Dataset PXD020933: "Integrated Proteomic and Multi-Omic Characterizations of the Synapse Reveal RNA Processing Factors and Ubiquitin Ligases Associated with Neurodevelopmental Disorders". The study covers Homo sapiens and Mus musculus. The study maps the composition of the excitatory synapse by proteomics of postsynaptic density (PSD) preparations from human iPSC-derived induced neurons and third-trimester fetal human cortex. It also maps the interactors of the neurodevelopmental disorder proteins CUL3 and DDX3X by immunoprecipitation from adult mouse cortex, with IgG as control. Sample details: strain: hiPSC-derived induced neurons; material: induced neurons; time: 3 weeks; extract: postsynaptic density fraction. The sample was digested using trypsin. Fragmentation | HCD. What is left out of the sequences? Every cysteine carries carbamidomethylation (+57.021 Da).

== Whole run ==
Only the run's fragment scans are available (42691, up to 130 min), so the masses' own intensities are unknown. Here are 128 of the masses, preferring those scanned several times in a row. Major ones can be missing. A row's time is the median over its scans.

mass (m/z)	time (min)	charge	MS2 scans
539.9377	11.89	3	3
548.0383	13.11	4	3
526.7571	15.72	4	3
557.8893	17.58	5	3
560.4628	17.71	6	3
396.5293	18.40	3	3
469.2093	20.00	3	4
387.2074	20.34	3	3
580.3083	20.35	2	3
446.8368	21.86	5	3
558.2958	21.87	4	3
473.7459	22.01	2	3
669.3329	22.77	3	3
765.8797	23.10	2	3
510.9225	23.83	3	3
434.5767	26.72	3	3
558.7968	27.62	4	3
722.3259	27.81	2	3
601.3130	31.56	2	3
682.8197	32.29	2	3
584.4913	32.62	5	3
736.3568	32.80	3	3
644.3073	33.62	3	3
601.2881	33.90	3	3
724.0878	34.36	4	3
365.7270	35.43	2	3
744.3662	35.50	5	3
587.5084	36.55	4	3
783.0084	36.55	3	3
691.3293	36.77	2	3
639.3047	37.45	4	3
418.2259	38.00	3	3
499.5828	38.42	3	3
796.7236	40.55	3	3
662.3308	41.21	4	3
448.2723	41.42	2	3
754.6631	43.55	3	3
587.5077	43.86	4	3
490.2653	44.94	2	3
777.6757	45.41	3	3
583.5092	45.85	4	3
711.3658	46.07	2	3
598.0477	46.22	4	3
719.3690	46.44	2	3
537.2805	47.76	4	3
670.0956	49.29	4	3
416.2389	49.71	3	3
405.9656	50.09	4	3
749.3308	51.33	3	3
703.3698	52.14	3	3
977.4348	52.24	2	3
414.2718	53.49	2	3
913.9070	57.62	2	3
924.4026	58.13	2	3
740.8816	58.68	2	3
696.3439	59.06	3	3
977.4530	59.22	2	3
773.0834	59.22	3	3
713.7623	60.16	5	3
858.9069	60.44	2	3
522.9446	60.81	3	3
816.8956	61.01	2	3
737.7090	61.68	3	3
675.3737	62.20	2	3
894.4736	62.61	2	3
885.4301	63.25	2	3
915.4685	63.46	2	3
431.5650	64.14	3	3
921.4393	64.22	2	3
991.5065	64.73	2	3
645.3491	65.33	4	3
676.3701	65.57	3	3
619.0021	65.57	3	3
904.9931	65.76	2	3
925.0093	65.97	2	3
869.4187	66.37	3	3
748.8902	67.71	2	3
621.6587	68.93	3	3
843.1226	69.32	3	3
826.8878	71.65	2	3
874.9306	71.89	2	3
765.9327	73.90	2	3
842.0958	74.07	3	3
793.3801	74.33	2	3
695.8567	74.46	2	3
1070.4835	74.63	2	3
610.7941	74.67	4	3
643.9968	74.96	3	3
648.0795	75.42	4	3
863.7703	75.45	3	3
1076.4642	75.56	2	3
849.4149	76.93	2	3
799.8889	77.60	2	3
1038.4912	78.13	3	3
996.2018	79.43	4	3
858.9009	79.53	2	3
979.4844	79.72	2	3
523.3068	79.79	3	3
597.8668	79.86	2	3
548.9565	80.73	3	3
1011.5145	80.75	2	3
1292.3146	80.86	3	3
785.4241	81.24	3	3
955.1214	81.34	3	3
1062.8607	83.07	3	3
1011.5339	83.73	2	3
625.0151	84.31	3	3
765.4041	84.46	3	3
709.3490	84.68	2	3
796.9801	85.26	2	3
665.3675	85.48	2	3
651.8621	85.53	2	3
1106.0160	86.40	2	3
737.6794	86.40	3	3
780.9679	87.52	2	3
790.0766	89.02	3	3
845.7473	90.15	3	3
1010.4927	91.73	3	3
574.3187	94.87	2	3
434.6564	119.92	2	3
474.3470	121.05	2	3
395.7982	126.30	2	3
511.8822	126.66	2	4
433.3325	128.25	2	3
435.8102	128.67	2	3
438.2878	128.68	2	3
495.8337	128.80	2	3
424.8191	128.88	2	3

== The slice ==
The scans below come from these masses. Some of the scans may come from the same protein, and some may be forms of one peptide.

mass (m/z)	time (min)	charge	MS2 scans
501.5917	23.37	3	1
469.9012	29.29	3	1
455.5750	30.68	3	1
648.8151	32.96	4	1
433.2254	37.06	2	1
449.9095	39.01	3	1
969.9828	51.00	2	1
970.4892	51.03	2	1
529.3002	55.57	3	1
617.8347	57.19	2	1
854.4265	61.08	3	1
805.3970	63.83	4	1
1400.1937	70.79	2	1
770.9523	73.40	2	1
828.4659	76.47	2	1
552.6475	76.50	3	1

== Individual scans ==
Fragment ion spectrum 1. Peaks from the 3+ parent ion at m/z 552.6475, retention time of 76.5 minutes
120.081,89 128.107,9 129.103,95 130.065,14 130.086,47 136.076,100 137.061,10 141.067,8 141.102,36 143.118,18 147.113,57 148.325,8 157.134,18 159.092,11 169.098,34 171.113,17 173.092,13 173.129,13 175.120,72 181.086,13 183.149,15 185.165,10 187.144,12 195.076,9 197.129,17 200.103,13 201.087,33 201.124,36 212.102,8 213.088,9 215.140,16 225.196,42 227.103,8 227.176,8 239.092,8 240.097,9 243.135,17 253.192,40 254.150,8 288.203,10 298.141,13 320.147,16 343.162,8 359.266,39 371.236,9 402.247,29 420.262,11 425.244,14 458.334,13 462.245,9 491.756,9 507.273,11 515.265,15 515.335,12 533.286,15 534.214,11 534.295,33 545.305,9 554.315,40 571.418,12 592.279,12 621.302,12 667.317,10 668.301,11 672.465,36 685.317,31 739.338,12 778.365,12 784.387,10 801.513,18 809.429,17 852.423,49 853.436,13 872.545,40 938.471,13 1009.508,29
Interpreted peaks:
147.113,y_1
359.266,y_3
458.334,y_4
571.418,y_5
672.465,y_6
801.513,y_7
872.545,y_8
200.103,b_2
685.317,b_7
784.387,b_8
129.103,y_1-H2O
130.086,y_1-NH3
240.097,b_3-NH3
Ranking:
1. AQGLEEGVAETLVLVK: 99%
Protein: Inactive tyrosine-protein kinase 7 (PTK7, Q13308)

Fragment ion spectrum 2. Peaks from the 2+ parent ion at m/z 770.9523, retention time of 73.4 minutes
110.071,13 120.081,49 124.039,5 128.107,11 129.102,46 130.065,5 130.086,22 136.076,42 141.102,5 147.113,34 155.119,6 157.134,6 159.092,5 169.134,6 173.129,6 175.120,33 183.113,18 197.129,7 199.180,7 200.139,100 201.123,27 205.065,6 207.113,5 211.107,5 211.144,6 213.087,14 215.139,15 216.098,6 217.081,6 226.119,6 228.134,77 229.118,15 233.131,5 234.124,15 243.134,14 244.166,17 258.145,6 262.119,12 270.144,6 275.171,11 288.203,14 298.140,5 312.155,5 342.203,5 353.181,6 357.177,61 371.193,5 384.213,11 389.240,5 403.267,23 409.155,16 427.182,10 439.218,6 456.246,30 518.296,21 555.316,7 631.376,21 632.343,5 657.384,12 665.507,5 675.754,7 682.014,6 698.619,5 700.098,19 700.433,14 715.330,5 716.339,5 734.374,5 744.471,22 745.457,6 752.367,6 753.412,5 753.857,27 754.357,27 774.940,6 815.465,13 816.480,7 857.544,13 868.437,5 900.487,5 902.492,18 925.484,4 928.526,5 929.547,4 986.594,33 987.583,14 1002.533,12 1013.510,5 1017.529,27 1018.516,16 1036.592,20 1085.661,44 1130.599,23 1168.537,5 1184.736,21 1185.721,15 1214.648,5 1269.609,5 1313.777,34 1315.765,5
Interpreted peaks:
147.113,y_1
275.171,y_3
403.267,y_4
518.296,y_5
631.376,y_6
744.471,y_7
857.544,y_8
986.594,y_9
1085.661,y_10
1184.736,y_11
1313.777,y_12
657.384,y_12^2+
228.134,b_2
357.177,b_3
456.246,b_4
555.316,b_5
129.102,y_1-H2O
130.086,y_1-NH3
201.123,y_2-NH3
258.145,y_3-NH3
211.107,b_2-NH3
439.218,b_4-NH3
200.139,a_2
215.139,internal IE-CO
229.118,internal EV
243.134,internal IE
342.203,internal IEV
Ranking:
1. NIEVVELLLDKGAK: 99%
Protein: Kinase D-interacting substrate of 220 kDa (KIDINS220, Q9ULH0)

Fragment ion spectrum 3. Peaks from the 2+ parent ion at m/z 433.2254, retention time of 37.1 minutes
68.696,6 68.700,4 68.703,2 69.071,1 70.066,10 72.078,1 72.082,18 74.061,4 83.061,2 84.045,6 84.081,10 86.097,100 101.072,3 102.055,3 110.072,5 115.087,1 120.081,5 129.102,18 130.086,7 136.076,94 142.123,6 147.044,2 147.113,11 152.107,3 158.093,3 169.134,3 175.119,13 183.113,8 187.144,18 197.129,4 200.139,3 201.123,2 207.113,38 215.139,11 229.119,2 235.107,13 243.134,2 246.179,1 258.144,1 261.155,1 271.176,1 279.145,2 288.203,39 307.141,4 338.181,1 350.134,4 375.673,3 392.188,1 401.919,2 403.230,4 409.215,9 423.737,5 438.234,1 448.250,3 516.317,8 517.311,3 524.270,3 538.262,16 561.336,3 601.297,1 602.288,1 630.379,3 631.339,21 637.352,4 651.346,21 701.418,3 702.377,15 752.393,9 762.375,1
Interpreted peaks:
175.119,y_1
288.203,y_2
403.230,y_3
516.317,y_4
631.339,y_5
702.377,y_6
235.107,b_2
350.134,b_3
158.093,y_1-NH3
271.176,y_2-NH3
207.113,a_2
201.123,internal DI-CO
229.119,internal DI
86.097,immonium L/I
136.076,immonium Y
Ranking:
1. YADIDIR: 99%
Protein: Kinase D-interacting substrate of 220 kDa (KIDINS220, Q9ULH0)

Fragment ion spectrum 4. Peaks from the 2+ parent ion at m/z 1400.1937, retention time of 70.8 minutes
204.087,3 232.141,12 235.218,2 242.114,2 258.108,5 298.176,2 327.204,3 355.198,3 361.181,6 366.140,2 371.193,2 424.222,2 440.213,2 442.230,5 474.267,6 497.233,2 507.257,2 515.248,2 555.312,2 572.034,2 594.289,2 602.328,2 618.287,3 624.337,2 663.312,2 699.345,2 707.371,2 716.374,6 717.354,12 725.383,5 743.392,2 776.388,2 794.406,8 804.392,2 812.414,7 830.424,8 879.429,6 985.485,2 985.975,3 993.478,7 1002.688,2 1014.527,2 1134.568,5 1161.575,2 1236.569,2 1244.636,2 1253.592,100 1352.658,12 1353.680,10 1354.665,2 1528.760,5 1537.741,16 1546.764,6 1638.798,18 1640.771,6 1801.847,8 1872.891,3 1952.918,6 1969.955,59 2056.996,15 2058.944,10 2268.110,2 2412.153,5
Interpreted peaks:
232.141,y_2
361.181,y_3
474.267,y_4
602.328,y_5
716.374,y_6
879.429,y_7
993.478,y_8
1253.592,y_10
1352.658,y_11
1537.741,y_13
1638.798,y_14
1801.847,y_15
1872.891,y_16
1969.955,y_17
985.485,y_17^2+
2056.996,y_18
743.392,b_8
830.424,b_9
1161.575,b_12
1546.764,b_16
699.345,y_6-NH3
1236.569,y_10-NH3
1952.918,y_17-NH3
258.108,b_3-H2O
371.193,b_4-H2O
515.248,b_6-H2O
725.383,b_8-H2O
812.414,b_9-H2O
1244.636,b_13-H2O
1528.760,b_16-H2O
242.114,internal SGP
298.176,internal PLS
355.198,internal ISGP
618.287,internal PAYTGQ
Ranking:
1. TSSISGPLSPAYTGQVPYNYNQLEGR: 90%
Protein: Isoform 2 of Spectrin beta chain, non-erythrocytic 1 (SPTBN1, Q01082-3) (or a close relative)

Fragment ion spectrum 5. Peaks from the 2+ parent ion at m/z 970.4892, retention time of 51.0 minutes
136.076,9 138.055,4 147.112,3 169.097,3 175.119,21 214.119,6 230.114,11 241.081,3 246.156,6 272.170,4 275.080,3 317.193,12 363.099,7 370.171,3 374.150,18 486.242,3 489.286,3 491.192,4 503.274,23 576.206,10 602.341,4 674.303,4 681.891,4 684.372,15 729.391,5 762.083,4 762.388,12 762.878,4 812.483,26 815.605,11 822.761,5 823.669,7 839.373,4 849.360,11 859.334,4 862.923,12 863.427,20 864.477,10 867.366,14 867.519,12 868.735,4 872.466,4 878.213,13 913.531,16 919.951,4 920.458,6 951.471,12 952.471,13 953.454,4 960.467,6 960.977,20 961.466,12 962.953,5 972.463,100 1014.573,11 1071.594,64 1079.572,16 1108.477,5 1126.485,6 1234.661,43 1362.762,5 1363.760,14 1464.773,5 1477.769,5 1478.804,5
Interpreted peaks:
175.119,y_1
246.156,y_2
317.193,y_3
503.274,y_4
602.341,y_5
812.483,y_7
913.531,y_8
1014.573,y_9
1071.594,y_10
1234.661,y_11
1362.762,y_12
1477.769,y_13
862.923,y_15^2+
919.951,y_16^2+
214.119,b_2
374.150,b_3
576.206,b_5
867.366,b_7
1126.485,b_10
486.242,y_4-NH3
849.360,b_7-H2O
1108.477,b_10-H2O
839.373,a_7
960.467,precursor-H2O^2+
960.977,precursor-NH3^2+
275.080,internal NC
363.099,internal CSD
491.192,internal CSDK
136.076,immonium Y
863.427,y_15^2+ iso1
920.458,y_16^2+ iso1
1363.760,y_12 iso1
Ranking:
1. VNCSDKYGTTPLVWAAR via the M+2 peak: 99%
Protein: Kinase D-interacting substrate of 220 kDa (KIDINS220, Q9ULH0)

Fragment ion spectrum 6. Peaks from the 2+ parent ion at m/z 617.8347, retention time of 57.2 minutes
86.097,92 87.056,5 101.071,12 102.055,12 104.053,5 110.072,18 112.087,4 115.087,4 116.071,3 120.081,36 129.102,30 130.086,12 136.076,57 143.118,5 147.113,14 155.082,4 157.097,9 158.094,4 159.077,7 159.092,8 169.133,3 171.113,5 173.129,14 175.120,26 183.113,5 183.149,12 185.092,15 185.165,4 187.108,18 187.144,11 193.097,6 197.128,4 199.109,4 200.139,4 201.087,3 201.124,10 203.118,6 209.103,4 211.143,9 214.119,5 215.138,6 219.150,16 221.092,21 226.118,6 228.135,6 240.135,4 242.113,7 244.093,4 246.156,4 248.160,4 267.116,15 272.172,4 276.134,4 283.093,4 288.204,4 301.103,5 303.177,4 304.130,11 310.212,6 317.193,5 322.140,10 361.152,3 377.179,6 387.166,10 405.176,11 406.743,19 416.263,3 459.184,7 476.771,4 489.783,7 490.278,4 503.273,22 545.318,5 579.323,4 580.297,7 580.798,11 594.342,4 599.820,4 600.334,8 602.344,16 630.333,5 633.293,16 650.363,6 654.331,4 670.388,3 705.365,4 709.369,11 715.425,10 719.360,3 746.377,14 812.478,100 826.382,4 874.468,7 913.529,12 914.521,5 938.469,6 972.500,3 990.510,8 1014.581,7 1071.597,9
Interpreted peaks:
175.120,y_1
246.156,y_2
317.193,y_3
503.273,y_4
602.344,y_5
715.425,y_6
812.478,y_7
406.743,y_7^2+
913.529,y_8
1014.581,y_9
1071.597,y_10
221.092,b_2
322.140,b_3
158.094,y_1-NH3
304.130,b_3-H2O
405.176,b_4-H2O
193.097,a_2
159.077,internal GT
171.113,internal TP-CO
183.149,internal PL-CO
199.109,internal TP
211.143,internal PL
310.212,internal PLV
86.097,immonium L/I
112.087,immonium R-NH3
136.076,immonium Y
159.092,immonium W
Ranking:
1. YGTTPLVWAAR: 99%
Protein: Kinase D-interacting substrate of 220 kDa (KIDINS220, Q9ULH0)

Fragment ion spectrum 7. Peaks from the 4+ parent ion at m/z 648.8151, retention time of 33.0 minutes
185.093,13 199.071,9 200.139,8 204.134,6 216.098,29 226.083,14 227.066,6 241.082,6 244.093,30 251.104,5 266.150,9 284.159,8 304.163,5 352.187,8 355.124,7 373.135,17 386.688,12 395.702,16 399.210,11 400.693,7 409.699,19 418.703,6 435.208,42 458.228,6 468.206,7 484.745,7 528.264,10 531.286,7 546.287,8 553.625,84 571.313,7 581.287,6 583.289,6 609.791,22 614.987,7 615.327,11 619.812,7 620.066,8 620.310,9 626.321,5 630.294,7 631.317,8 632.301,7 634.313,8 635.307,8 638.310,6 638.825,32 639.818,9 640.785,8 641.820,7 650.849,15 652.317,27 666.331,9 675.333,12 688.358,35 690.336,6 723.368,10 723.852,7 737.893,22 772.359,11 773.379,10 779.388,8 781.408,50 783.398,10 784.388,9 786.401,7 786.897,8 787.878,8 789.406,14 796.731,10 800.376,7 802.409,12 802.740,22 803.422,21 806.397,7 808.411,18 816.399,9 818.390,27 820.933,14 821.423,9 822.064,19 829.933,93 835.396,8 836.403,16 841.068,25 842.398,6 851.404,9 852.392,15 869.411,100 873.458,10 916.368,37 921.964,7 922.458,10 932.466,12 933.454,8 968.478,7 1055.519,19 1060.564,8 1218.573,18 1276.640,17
Interpreted peaks: no ion series assigned
Ranking: no confident match
Part of the spectrum fits: NEEENIYSVPHDSTQGK, 3+, precursor 649.63. Ions: y_2 204.134, b_2 244.093, b_3 373.135, y_7 772.359, y_8 869.411, y_9 968.478, y_11 1218.573

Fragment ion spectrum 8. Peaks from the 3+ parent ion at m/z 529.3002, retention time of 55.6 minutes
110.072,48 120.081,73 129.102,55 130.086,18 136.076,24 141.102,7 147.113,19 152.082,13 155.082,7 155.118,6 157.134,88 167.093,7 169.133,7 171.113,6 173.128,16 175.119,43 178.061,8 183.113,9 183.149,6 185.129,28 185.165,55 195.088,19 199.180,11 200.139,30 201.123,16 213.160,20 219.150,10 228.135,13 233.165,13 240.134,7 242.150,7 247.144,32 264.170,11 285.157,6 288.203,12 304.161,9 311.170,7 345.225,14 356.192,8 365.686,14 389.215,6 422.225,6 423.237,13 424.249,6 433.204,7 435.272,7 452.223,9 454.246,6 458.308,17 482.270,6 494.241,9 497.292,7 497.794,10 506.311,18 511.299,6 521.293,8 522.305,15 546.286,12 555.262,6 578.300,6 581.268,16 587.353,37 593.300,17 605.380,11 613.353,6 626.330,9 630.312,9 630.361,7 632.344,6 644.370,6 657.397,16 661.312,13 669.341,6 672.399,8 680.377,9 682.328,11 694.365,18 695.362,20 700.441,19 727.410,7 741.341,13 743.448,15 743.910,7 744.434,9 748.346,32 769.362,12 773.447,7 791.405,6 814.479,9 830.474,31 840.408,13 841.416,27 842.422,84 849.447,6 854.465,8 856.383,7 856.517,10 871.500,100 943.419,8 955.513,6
Interpreted peaks:
147.113,y_1
389.215,y_4
630.361,y_6
743.448,y_7
856.517,y_8
497.292,y_9^2+
195.088,b_2
494.241,b_5
593.300,b_6
365.686,b_7^2+
422.225,b_8^2+
129.102,y_1-H2O
130.086,y_1-NH3
200.139,y_2-H2O
201.123,y_2-NH3
167.093,a_2
110.072,immonium H
Ranking:
1. GHADIVHLLLQNGAK: 90%
Protein: Kinase D-interacting substrate of 220 kDa (KIDINS220, Q9ULH0)
Probably co-isolated: AIGNIELGIR, 2+, precursor 528.32. Ions: y_1 175.119, b_2 185.129, b_3 242.150, y_2 288.203, y_3 345.225, b_4 356.192, y_4 458.308, y_5 587.353, y_6 700.441, y_7 814.479, y_8 871.500

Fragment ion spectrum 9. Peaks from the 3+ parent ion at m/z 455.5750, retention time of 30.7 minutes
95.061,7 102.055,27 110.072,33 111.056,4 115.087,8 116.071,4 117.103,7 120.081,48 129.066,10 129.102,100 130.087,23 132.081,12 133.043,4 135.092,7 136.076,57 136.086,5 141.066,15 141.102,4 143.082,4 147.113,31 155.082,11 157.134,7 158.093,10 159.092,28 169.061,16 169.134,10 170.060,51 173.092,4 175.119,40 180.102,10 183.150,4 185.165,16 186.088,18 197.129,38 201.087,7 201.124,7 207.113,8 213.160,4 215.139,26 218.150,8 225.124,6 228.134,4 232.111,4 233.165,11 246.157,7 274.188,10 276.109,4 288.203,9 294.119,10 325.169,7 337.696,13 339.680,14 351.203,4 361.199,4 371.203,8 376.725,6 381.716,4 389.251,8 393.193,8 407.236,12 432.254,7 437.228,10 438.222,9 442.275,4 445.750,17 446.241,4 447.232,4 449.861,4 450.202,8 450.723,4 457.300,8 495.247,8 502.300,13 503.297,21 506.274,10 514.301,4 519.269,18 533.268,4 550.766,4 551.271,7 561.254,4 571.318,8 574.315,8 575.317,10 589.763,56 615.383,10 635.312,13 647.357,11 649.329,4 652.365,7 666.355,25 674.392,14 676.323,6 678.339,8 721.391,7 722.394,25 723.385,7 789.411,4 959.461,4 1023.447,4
Interpreted peaks:
175.119,y_1
246.157,y_2
393.193,y_3
506.274,y_4
213.160,b_2
158.093,y_1-NH3
442.275,y_4-CH4SO
571.318,y_5-CH4SO
959.461,y_8-CH4SO
551.271,b_9-NH3^2+
185.165,a_2
102.055,immonium E
133.043,immonium C(cam)
Ranking:
1. VLKCEVELM[Oxidation]AR via the M+1 peak: 85%
Protein: Kinase D-interacting substrate of 220 kDa (KIDINS220, Q9ULH0)

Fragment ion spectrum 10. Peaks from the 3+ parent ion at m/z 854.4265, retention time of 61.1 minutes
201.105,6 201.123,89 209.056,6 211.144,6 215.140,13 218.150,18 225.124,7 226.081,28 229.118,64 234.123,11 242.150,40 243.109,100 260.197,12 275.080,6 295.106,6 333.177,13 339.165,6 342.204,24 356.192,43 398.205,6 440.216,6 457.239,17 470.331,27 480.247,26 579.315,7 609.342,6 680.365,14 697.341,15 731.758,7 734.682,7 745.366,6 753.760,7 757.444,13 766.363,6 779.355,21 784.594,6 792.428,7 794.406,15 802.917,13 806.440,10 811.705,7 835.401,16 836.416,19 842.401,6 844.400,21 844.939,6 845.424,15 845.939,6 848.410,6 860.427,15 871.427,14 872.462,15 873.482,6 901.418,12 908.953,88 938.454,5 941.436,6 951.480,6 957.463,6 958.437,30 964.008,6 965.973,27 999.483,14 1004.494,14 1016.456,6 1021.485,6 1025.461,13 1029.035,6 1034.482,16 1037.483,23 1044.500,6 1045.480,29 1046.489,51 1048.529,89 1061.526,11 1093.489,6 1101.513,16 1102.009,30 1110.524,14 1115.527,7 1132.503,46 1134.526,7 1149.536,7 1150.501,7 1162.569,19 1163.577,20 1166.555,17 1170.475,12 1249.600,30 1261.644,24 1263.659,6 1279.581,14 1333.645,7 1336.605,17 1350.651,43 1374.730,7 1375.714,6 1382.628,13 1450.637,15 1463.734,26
Interpreted peaks:
260.197,y_2
470.331,y_4
757.444,y_7
1261.644,y_11
1374.730,y_12
802.917,y_14^2+
860.427,y_15^2+
908.953,y_16^2+
965.973,y_17^2+
1166.555,y_20^2+
229.118,b_2
342.204,b_3
794.406,y_14-NH3^2+
957.463,y_17-NH3^2+
1037.483,y_18-NH3^2+
1101.513,y_19-NH3^2+
201.123,a_2
848.410,precursor-NH3^3+
1102.009,y_19-NH3^2+ iso1
Ranking:
1. DILQCNPDTEICTKDGETPLIK via the M+1 peak: 80%
2. DILQCN[Deamidated]PDTEICTKDGETPLIK: 5%
Either deamidation, or the instrument picked a heavier isotope.
Protein: Kinase D-interacting substrate of 220 kDa (KIDINS220, Q9ULH0)

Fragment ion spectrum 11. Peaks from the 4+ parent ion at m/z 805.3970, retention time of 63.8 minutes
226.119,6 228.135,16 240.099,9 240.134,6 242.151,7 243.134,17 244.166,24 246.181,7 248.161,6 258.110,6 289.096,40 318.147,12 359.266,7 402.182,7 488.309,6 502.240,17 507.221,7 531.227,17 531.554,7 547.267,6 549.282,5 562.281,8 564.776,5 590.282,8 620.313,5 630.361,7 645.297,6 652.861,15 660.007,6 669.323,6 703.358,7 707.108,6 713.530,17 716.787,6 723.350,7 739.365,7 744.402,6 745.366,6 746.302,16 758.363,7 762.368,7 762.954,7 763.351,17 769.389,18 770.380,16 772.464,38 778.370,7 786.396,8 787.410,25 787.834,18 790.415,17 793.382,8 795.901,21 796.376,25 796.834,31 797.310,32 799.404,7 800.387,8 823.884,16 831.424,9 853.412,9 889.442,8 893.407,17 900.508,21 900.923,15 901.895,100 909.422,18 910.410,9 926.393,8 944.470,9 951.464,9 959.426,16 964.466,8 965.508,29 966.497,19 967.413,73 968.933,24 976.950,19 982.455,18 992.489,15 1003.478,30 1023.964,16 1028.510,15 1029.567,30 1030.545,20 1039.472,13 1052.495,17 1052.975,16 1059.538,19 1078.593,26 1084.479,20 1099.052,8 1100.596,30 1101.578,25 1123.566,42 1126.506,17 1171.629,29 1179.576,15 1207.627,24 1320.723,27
Interpreted peaks:
246.181,y_2
359.266,y_3
488.309,y_4
772.464,y_7
900.508,y_8
1029.567,y_9
1100.596,y_10
1171.629,y_11
746.302,b_12^2+
796.834,b_13^2+
531.554,b_13^3+
901.895,b_15^2+
967.413,b_16^2+
1023.964,b_17^2+
Ranking:
1. CKDVDERNECGQTPLMIAAEQGNLEIVK via the M+1 peak: 90%
Protein: Kinase D-interacting substrate of 220 kDa (KIDINS220, Q9ULH0)

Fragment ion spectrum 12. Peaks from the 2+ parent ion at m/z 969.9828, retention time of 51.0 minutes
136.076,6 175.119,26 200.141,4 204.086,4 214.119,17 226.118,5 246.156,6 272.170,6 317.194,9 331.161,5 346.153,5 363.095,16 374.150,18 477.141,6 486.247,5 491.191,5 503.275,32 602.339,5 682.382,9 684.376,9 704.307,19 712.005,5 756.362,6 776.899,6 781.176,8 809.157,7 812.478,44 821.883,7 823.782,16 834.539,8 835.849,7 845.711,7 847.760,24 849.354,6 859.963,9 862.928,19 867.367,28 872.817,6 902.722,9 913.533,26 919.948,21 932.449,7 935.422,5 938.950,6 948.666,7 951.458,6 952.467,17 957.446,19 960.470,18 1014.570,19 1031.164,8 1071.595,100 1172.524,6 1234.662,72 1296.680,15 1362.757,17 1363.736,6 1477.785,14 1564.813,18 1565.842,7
Interpreted peaks:
175.119,y_1
246.156,y_2
317.194,y_3
503.275,y_4
602.339,y_5
812.478,y_7
913.533,y_8
1014.570,y_9
1071.595,y_10
1234.662,y_11
1362.757,y_12
1477.785,y_13
1564.813,y_14
862.928,y_15^2+
919.948,y_16^2+
214.119,b_2
374.150,b_3
704.307,b_6
867.367,b_7
486.247,y_4-NH3
849.354,b_7-H2O
346.153,a_3
960.470,precursor-H2O^2+
331.161,internal SDK
363.095,internal CSD
477.141,internal NCSD
491.191,internal CSDK
136.076,immonium Y
Ranking:
1. VNCSDKYGTTPLVWAAR via the M+1 peak: 99%
Protein: Kinase D-interacting substrate of 220 kDa (KIDINS220, Q9ULH0)

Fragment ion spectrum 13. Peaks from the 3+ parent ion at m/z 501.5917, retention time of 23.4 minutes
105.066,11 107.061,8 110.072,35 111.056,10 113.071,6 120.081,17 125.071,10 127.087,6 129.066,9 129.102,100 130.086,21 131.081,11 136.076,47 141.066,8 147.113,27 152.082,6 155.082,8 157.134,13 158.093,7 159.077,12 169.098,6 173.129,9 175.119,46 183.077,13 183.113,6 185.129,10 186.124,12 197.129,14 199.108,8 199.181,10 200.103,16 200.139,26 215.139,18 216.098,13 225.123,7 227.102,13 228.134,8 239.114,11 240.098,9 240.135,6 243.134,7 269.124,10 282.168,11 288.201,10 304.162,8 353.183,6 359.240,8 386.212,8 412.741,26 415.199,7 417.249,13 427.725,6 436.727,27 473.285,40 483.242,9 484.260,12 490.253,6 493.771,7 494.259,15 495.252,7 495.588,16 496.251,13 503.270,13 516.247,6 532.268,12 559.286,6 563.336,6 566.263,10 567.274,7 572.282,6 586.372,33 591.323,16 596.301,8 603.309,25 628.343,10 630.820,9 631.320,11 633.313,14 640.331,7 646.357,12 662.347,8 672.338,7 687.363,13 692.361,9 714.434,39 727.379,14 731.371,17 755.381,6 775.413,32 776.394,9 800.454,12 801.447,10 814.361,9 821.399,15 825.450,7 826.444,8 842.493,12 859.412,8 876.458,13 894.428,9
Interpreted peaks:
175.119,y_1
304.162,y_2
417.249,y_3
532.268,y_4
603.309,y_5
731.371,y_6
894.428,y_7
516.247,y_8^2+
630.820,y_10^2+
687.363,y_11^2+
243.134,b_2
158.093,y_1-NH3
225.123,b_2-H2O
591.323,b_5-H2O
755.381,b_6-NH3
215.139,a_2
495.588,precursor-H2O^3+
110.072,immonium H
136.076,immonium Y
631.320,y_10^2+ iso1
Ranking:
1. ELKTHYQADIER: 99%
Protein: Fatty acid CoA ligase Acsl3 (ACSL3, O95573)

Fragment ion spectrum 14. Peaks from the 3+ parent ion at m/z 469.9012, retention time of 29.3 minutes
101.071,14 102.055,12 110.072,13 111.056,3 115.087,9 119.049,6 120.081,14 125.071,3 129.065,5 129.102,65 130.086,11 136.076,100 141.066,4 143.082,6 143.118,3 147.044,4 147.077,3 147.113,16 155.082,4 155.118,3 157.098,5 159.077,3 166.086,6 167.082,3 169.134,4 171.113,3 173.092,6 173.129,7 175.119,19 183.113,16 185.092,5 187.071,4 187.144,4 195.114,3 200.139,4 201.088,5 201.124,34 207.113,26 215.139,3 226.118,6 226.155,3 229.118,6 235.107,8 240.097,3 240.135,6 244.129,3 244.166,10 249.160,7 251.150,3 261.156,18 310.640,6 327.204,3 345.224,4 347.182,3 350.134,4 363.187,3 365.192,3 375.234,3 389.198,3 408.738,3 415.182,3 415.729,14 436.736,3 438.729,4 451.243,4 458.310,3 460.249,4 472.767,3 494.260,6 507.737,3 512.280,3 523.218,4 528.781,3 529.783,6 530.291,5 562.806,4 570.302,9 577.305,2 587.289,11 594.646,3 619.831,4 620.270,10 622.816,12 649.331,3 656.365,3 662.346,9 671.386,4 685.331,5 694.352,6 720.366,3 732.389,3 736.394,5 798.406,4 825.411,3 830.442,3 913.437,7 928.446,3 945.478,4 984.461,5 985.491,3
Compared with scan 3, this peptide measures about 542.25 Da heavier. Shared peaks include that scan's b_2 and b_3. Shifted by that mass: that scan's y_2 to 830.442 (y_7 here), y_3 to 945.478 (y_8 here).
Interpreted peaks:
147.113,y_1
261.156,y_2
830.442,y_7
415.729,y_7^2+
945.478,y_8
529.783,y_9^2+
587.289,y_10^2+
622.816,y_11^2+
235.107,b_2
350.134,b_3
129.102,y_1-H2O
130.086,y_1-NH3
244.129,y_2-NH3
928.446,y_8-NH3
207.113,a_2
415.182,internal ADID
101.071,immonium Q
136.076,immonium Y
Ranking:
1. YADIDIRGQDNK: 99%
Protein: Kinase D-interacting substrate of 220 kDa (KIDINS220, Q9ULH0)

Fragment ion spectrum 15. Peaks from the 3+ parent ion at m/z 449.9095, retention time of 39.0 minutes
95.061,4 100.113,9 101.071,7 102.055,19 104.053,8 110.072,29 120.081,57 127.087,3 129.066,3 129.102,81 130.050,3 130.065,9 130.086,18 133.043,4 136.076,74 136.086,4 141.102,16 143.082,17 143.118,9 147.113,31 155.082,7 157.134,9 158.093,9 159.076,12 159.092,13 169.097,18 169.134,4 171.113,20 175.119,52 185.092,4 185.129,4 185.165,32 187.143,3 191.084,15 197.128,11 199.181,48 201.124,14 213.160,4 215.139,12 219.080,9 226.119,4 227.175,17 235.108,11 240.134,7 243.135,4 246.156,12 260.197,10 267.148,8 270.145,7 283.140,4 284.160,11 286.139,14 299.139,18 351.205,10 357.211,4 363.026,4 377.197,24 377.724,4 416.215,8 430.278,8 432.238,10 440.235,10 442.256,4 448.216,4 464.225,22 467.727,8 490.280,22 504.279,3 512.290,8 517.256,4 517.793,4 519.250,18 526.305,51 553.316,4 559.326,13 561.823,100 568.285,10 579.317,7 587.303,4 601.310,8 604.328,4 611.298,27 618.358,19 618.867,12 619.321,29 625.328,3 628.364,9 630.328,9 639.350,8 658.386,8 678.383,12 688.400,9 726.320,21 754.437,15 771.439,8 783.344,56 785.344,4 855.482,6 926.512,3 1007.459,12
Interpreted peaks:
175.119,y_1
246.156,y_2
377.197,y_3
490.280,y_4
619.321,y_5
1007.459,y_8
568.285,y_9^2+
213.160,b_2
630.328,b_5
587.303,b_10^2+
158.093,y_1-NH3
601.310,y_5-H2O
185.165,a_2
102.055,immonium E
104.053,immonium M
133.043,immonium C(cam)
Ranking:
1. VLKCEVELMAR: 99%
Protein: Kinase D-interacting substrate of 220 kDa (KIDINS220, Q9ULH0)

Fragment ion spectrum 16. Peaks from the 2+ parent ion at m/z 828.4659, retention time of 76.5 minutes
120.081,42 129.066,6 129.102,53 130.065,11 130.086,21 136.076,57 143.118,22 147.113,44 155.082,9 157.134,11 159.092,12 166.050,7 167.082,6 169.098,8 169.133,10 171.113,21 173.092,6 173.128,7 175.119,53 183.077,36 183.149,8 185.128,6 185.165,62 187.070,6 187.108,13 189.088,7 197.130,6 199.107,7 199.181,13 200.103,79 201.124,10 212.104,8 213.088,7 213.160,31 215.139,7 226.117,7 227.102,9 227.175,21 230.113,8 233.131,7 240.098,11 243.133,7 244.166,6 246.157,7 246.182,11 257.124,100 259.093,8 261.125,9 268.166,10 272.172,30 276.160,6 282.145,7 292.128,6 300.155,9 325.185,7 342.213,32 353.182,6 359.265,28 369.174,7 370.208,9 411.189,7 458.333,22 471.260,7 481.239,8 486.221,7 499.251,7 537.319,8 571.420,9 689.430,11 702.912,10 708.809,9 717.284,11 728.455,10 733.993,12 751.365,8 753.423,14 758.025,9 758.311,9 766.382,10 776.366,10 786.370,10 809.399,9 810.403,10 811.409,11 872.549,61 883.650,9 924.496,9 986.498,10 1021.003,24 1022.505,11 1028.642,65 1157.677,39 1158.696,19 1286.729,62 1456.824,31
The same neutral mass as scan 1, at another charge and at about the same time. Shared peaks include scan 1's b_2, y_1, y_3, y_4, y_5 and y_8.
Interpreted peaks:
147.113,y_1
246.182,y_2
359.265,y_3
458.333,y_4
571.420,y_5
872.549,y_8
1028.642,y_10
1157.677,y_11
1286.729,y_12
1456.824,y_14
200.103,b_2
257.124,b_3
370.208,b_4
499.251,b_5
129.102,y_1-H2O
130.086,y_1-NH3
183.077,b_2-NH3
240.098,b_3-NH3
353.182,b_4-NH3
481.239,b_5-H2O
766.382,b_8-H2O
342.213,a_4
282.145,internal GLE-H2O
300.155,internal GLE
Ranking:
1. AQGLEEGVAETLVLVK: 99%
Protein: Inactive tyrosine-protein kinase 7 (PTK7, Q13308)

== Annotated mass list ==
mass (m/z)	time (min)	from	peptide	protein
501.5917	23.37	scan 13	ELKTHYQADIER	ACSL3
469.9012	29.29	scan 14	YADIDIRGQDNK	KIDINS220
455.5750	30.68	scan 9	VLKCEVELM[Oxidation]AR via the M+1 peak	KIDINS220
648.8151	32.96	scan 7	unlabelled	-
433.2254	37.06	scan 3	YADIDIR	KIDINS220
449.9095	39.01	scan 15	VLKCEVELMAR	KIDINS220
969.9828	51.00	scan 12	VNCSDKYGTTPLVWAAR via the M+1 peak	KIDINS220
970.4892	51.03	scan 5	VNCSDKYGTTPLVWAAR via the M+2 peak	KIDINS220
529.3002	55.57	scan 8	GHADIVHLLLQNGAK	KIDINS220
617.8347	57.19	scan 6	YGTTPLVWAAR	KIDINS220
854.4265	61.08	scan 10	DILQCNPDTEICTKDGETPLIK via the M+1 peak (uncertain)	KIDINS220
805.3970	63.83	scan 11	CKDVDERNECGQTPLMIAAEQGNLEIVK via the M+1 peak	KIDINS220
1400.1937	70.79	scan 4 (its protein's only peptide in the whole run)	TSSISGPLSPAYTGQVPYNYNQLEGR	SPTBN1 (or a close relative) (rests on one peptide)
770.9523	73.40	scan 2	NIEVVELLLDKGAK	KIDINS220
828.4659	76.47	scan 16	AQGLEEGVAETLVLVK	PTK7
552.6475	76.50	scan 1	AQGLEEGVAETLVLVK	PTK7

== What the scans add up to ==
- Scans 2, 3, 5, 6, 8, 9, 10, 11, 12, 14 and 15: 9 peptides of Kinase D-interacting substrate of 220 kDa (KIDINS220, Q9ULH0). These scans cover residues 28-55, 148-179, 292-303, 320-341, 347-360 and 744-754 of its 1771 residues.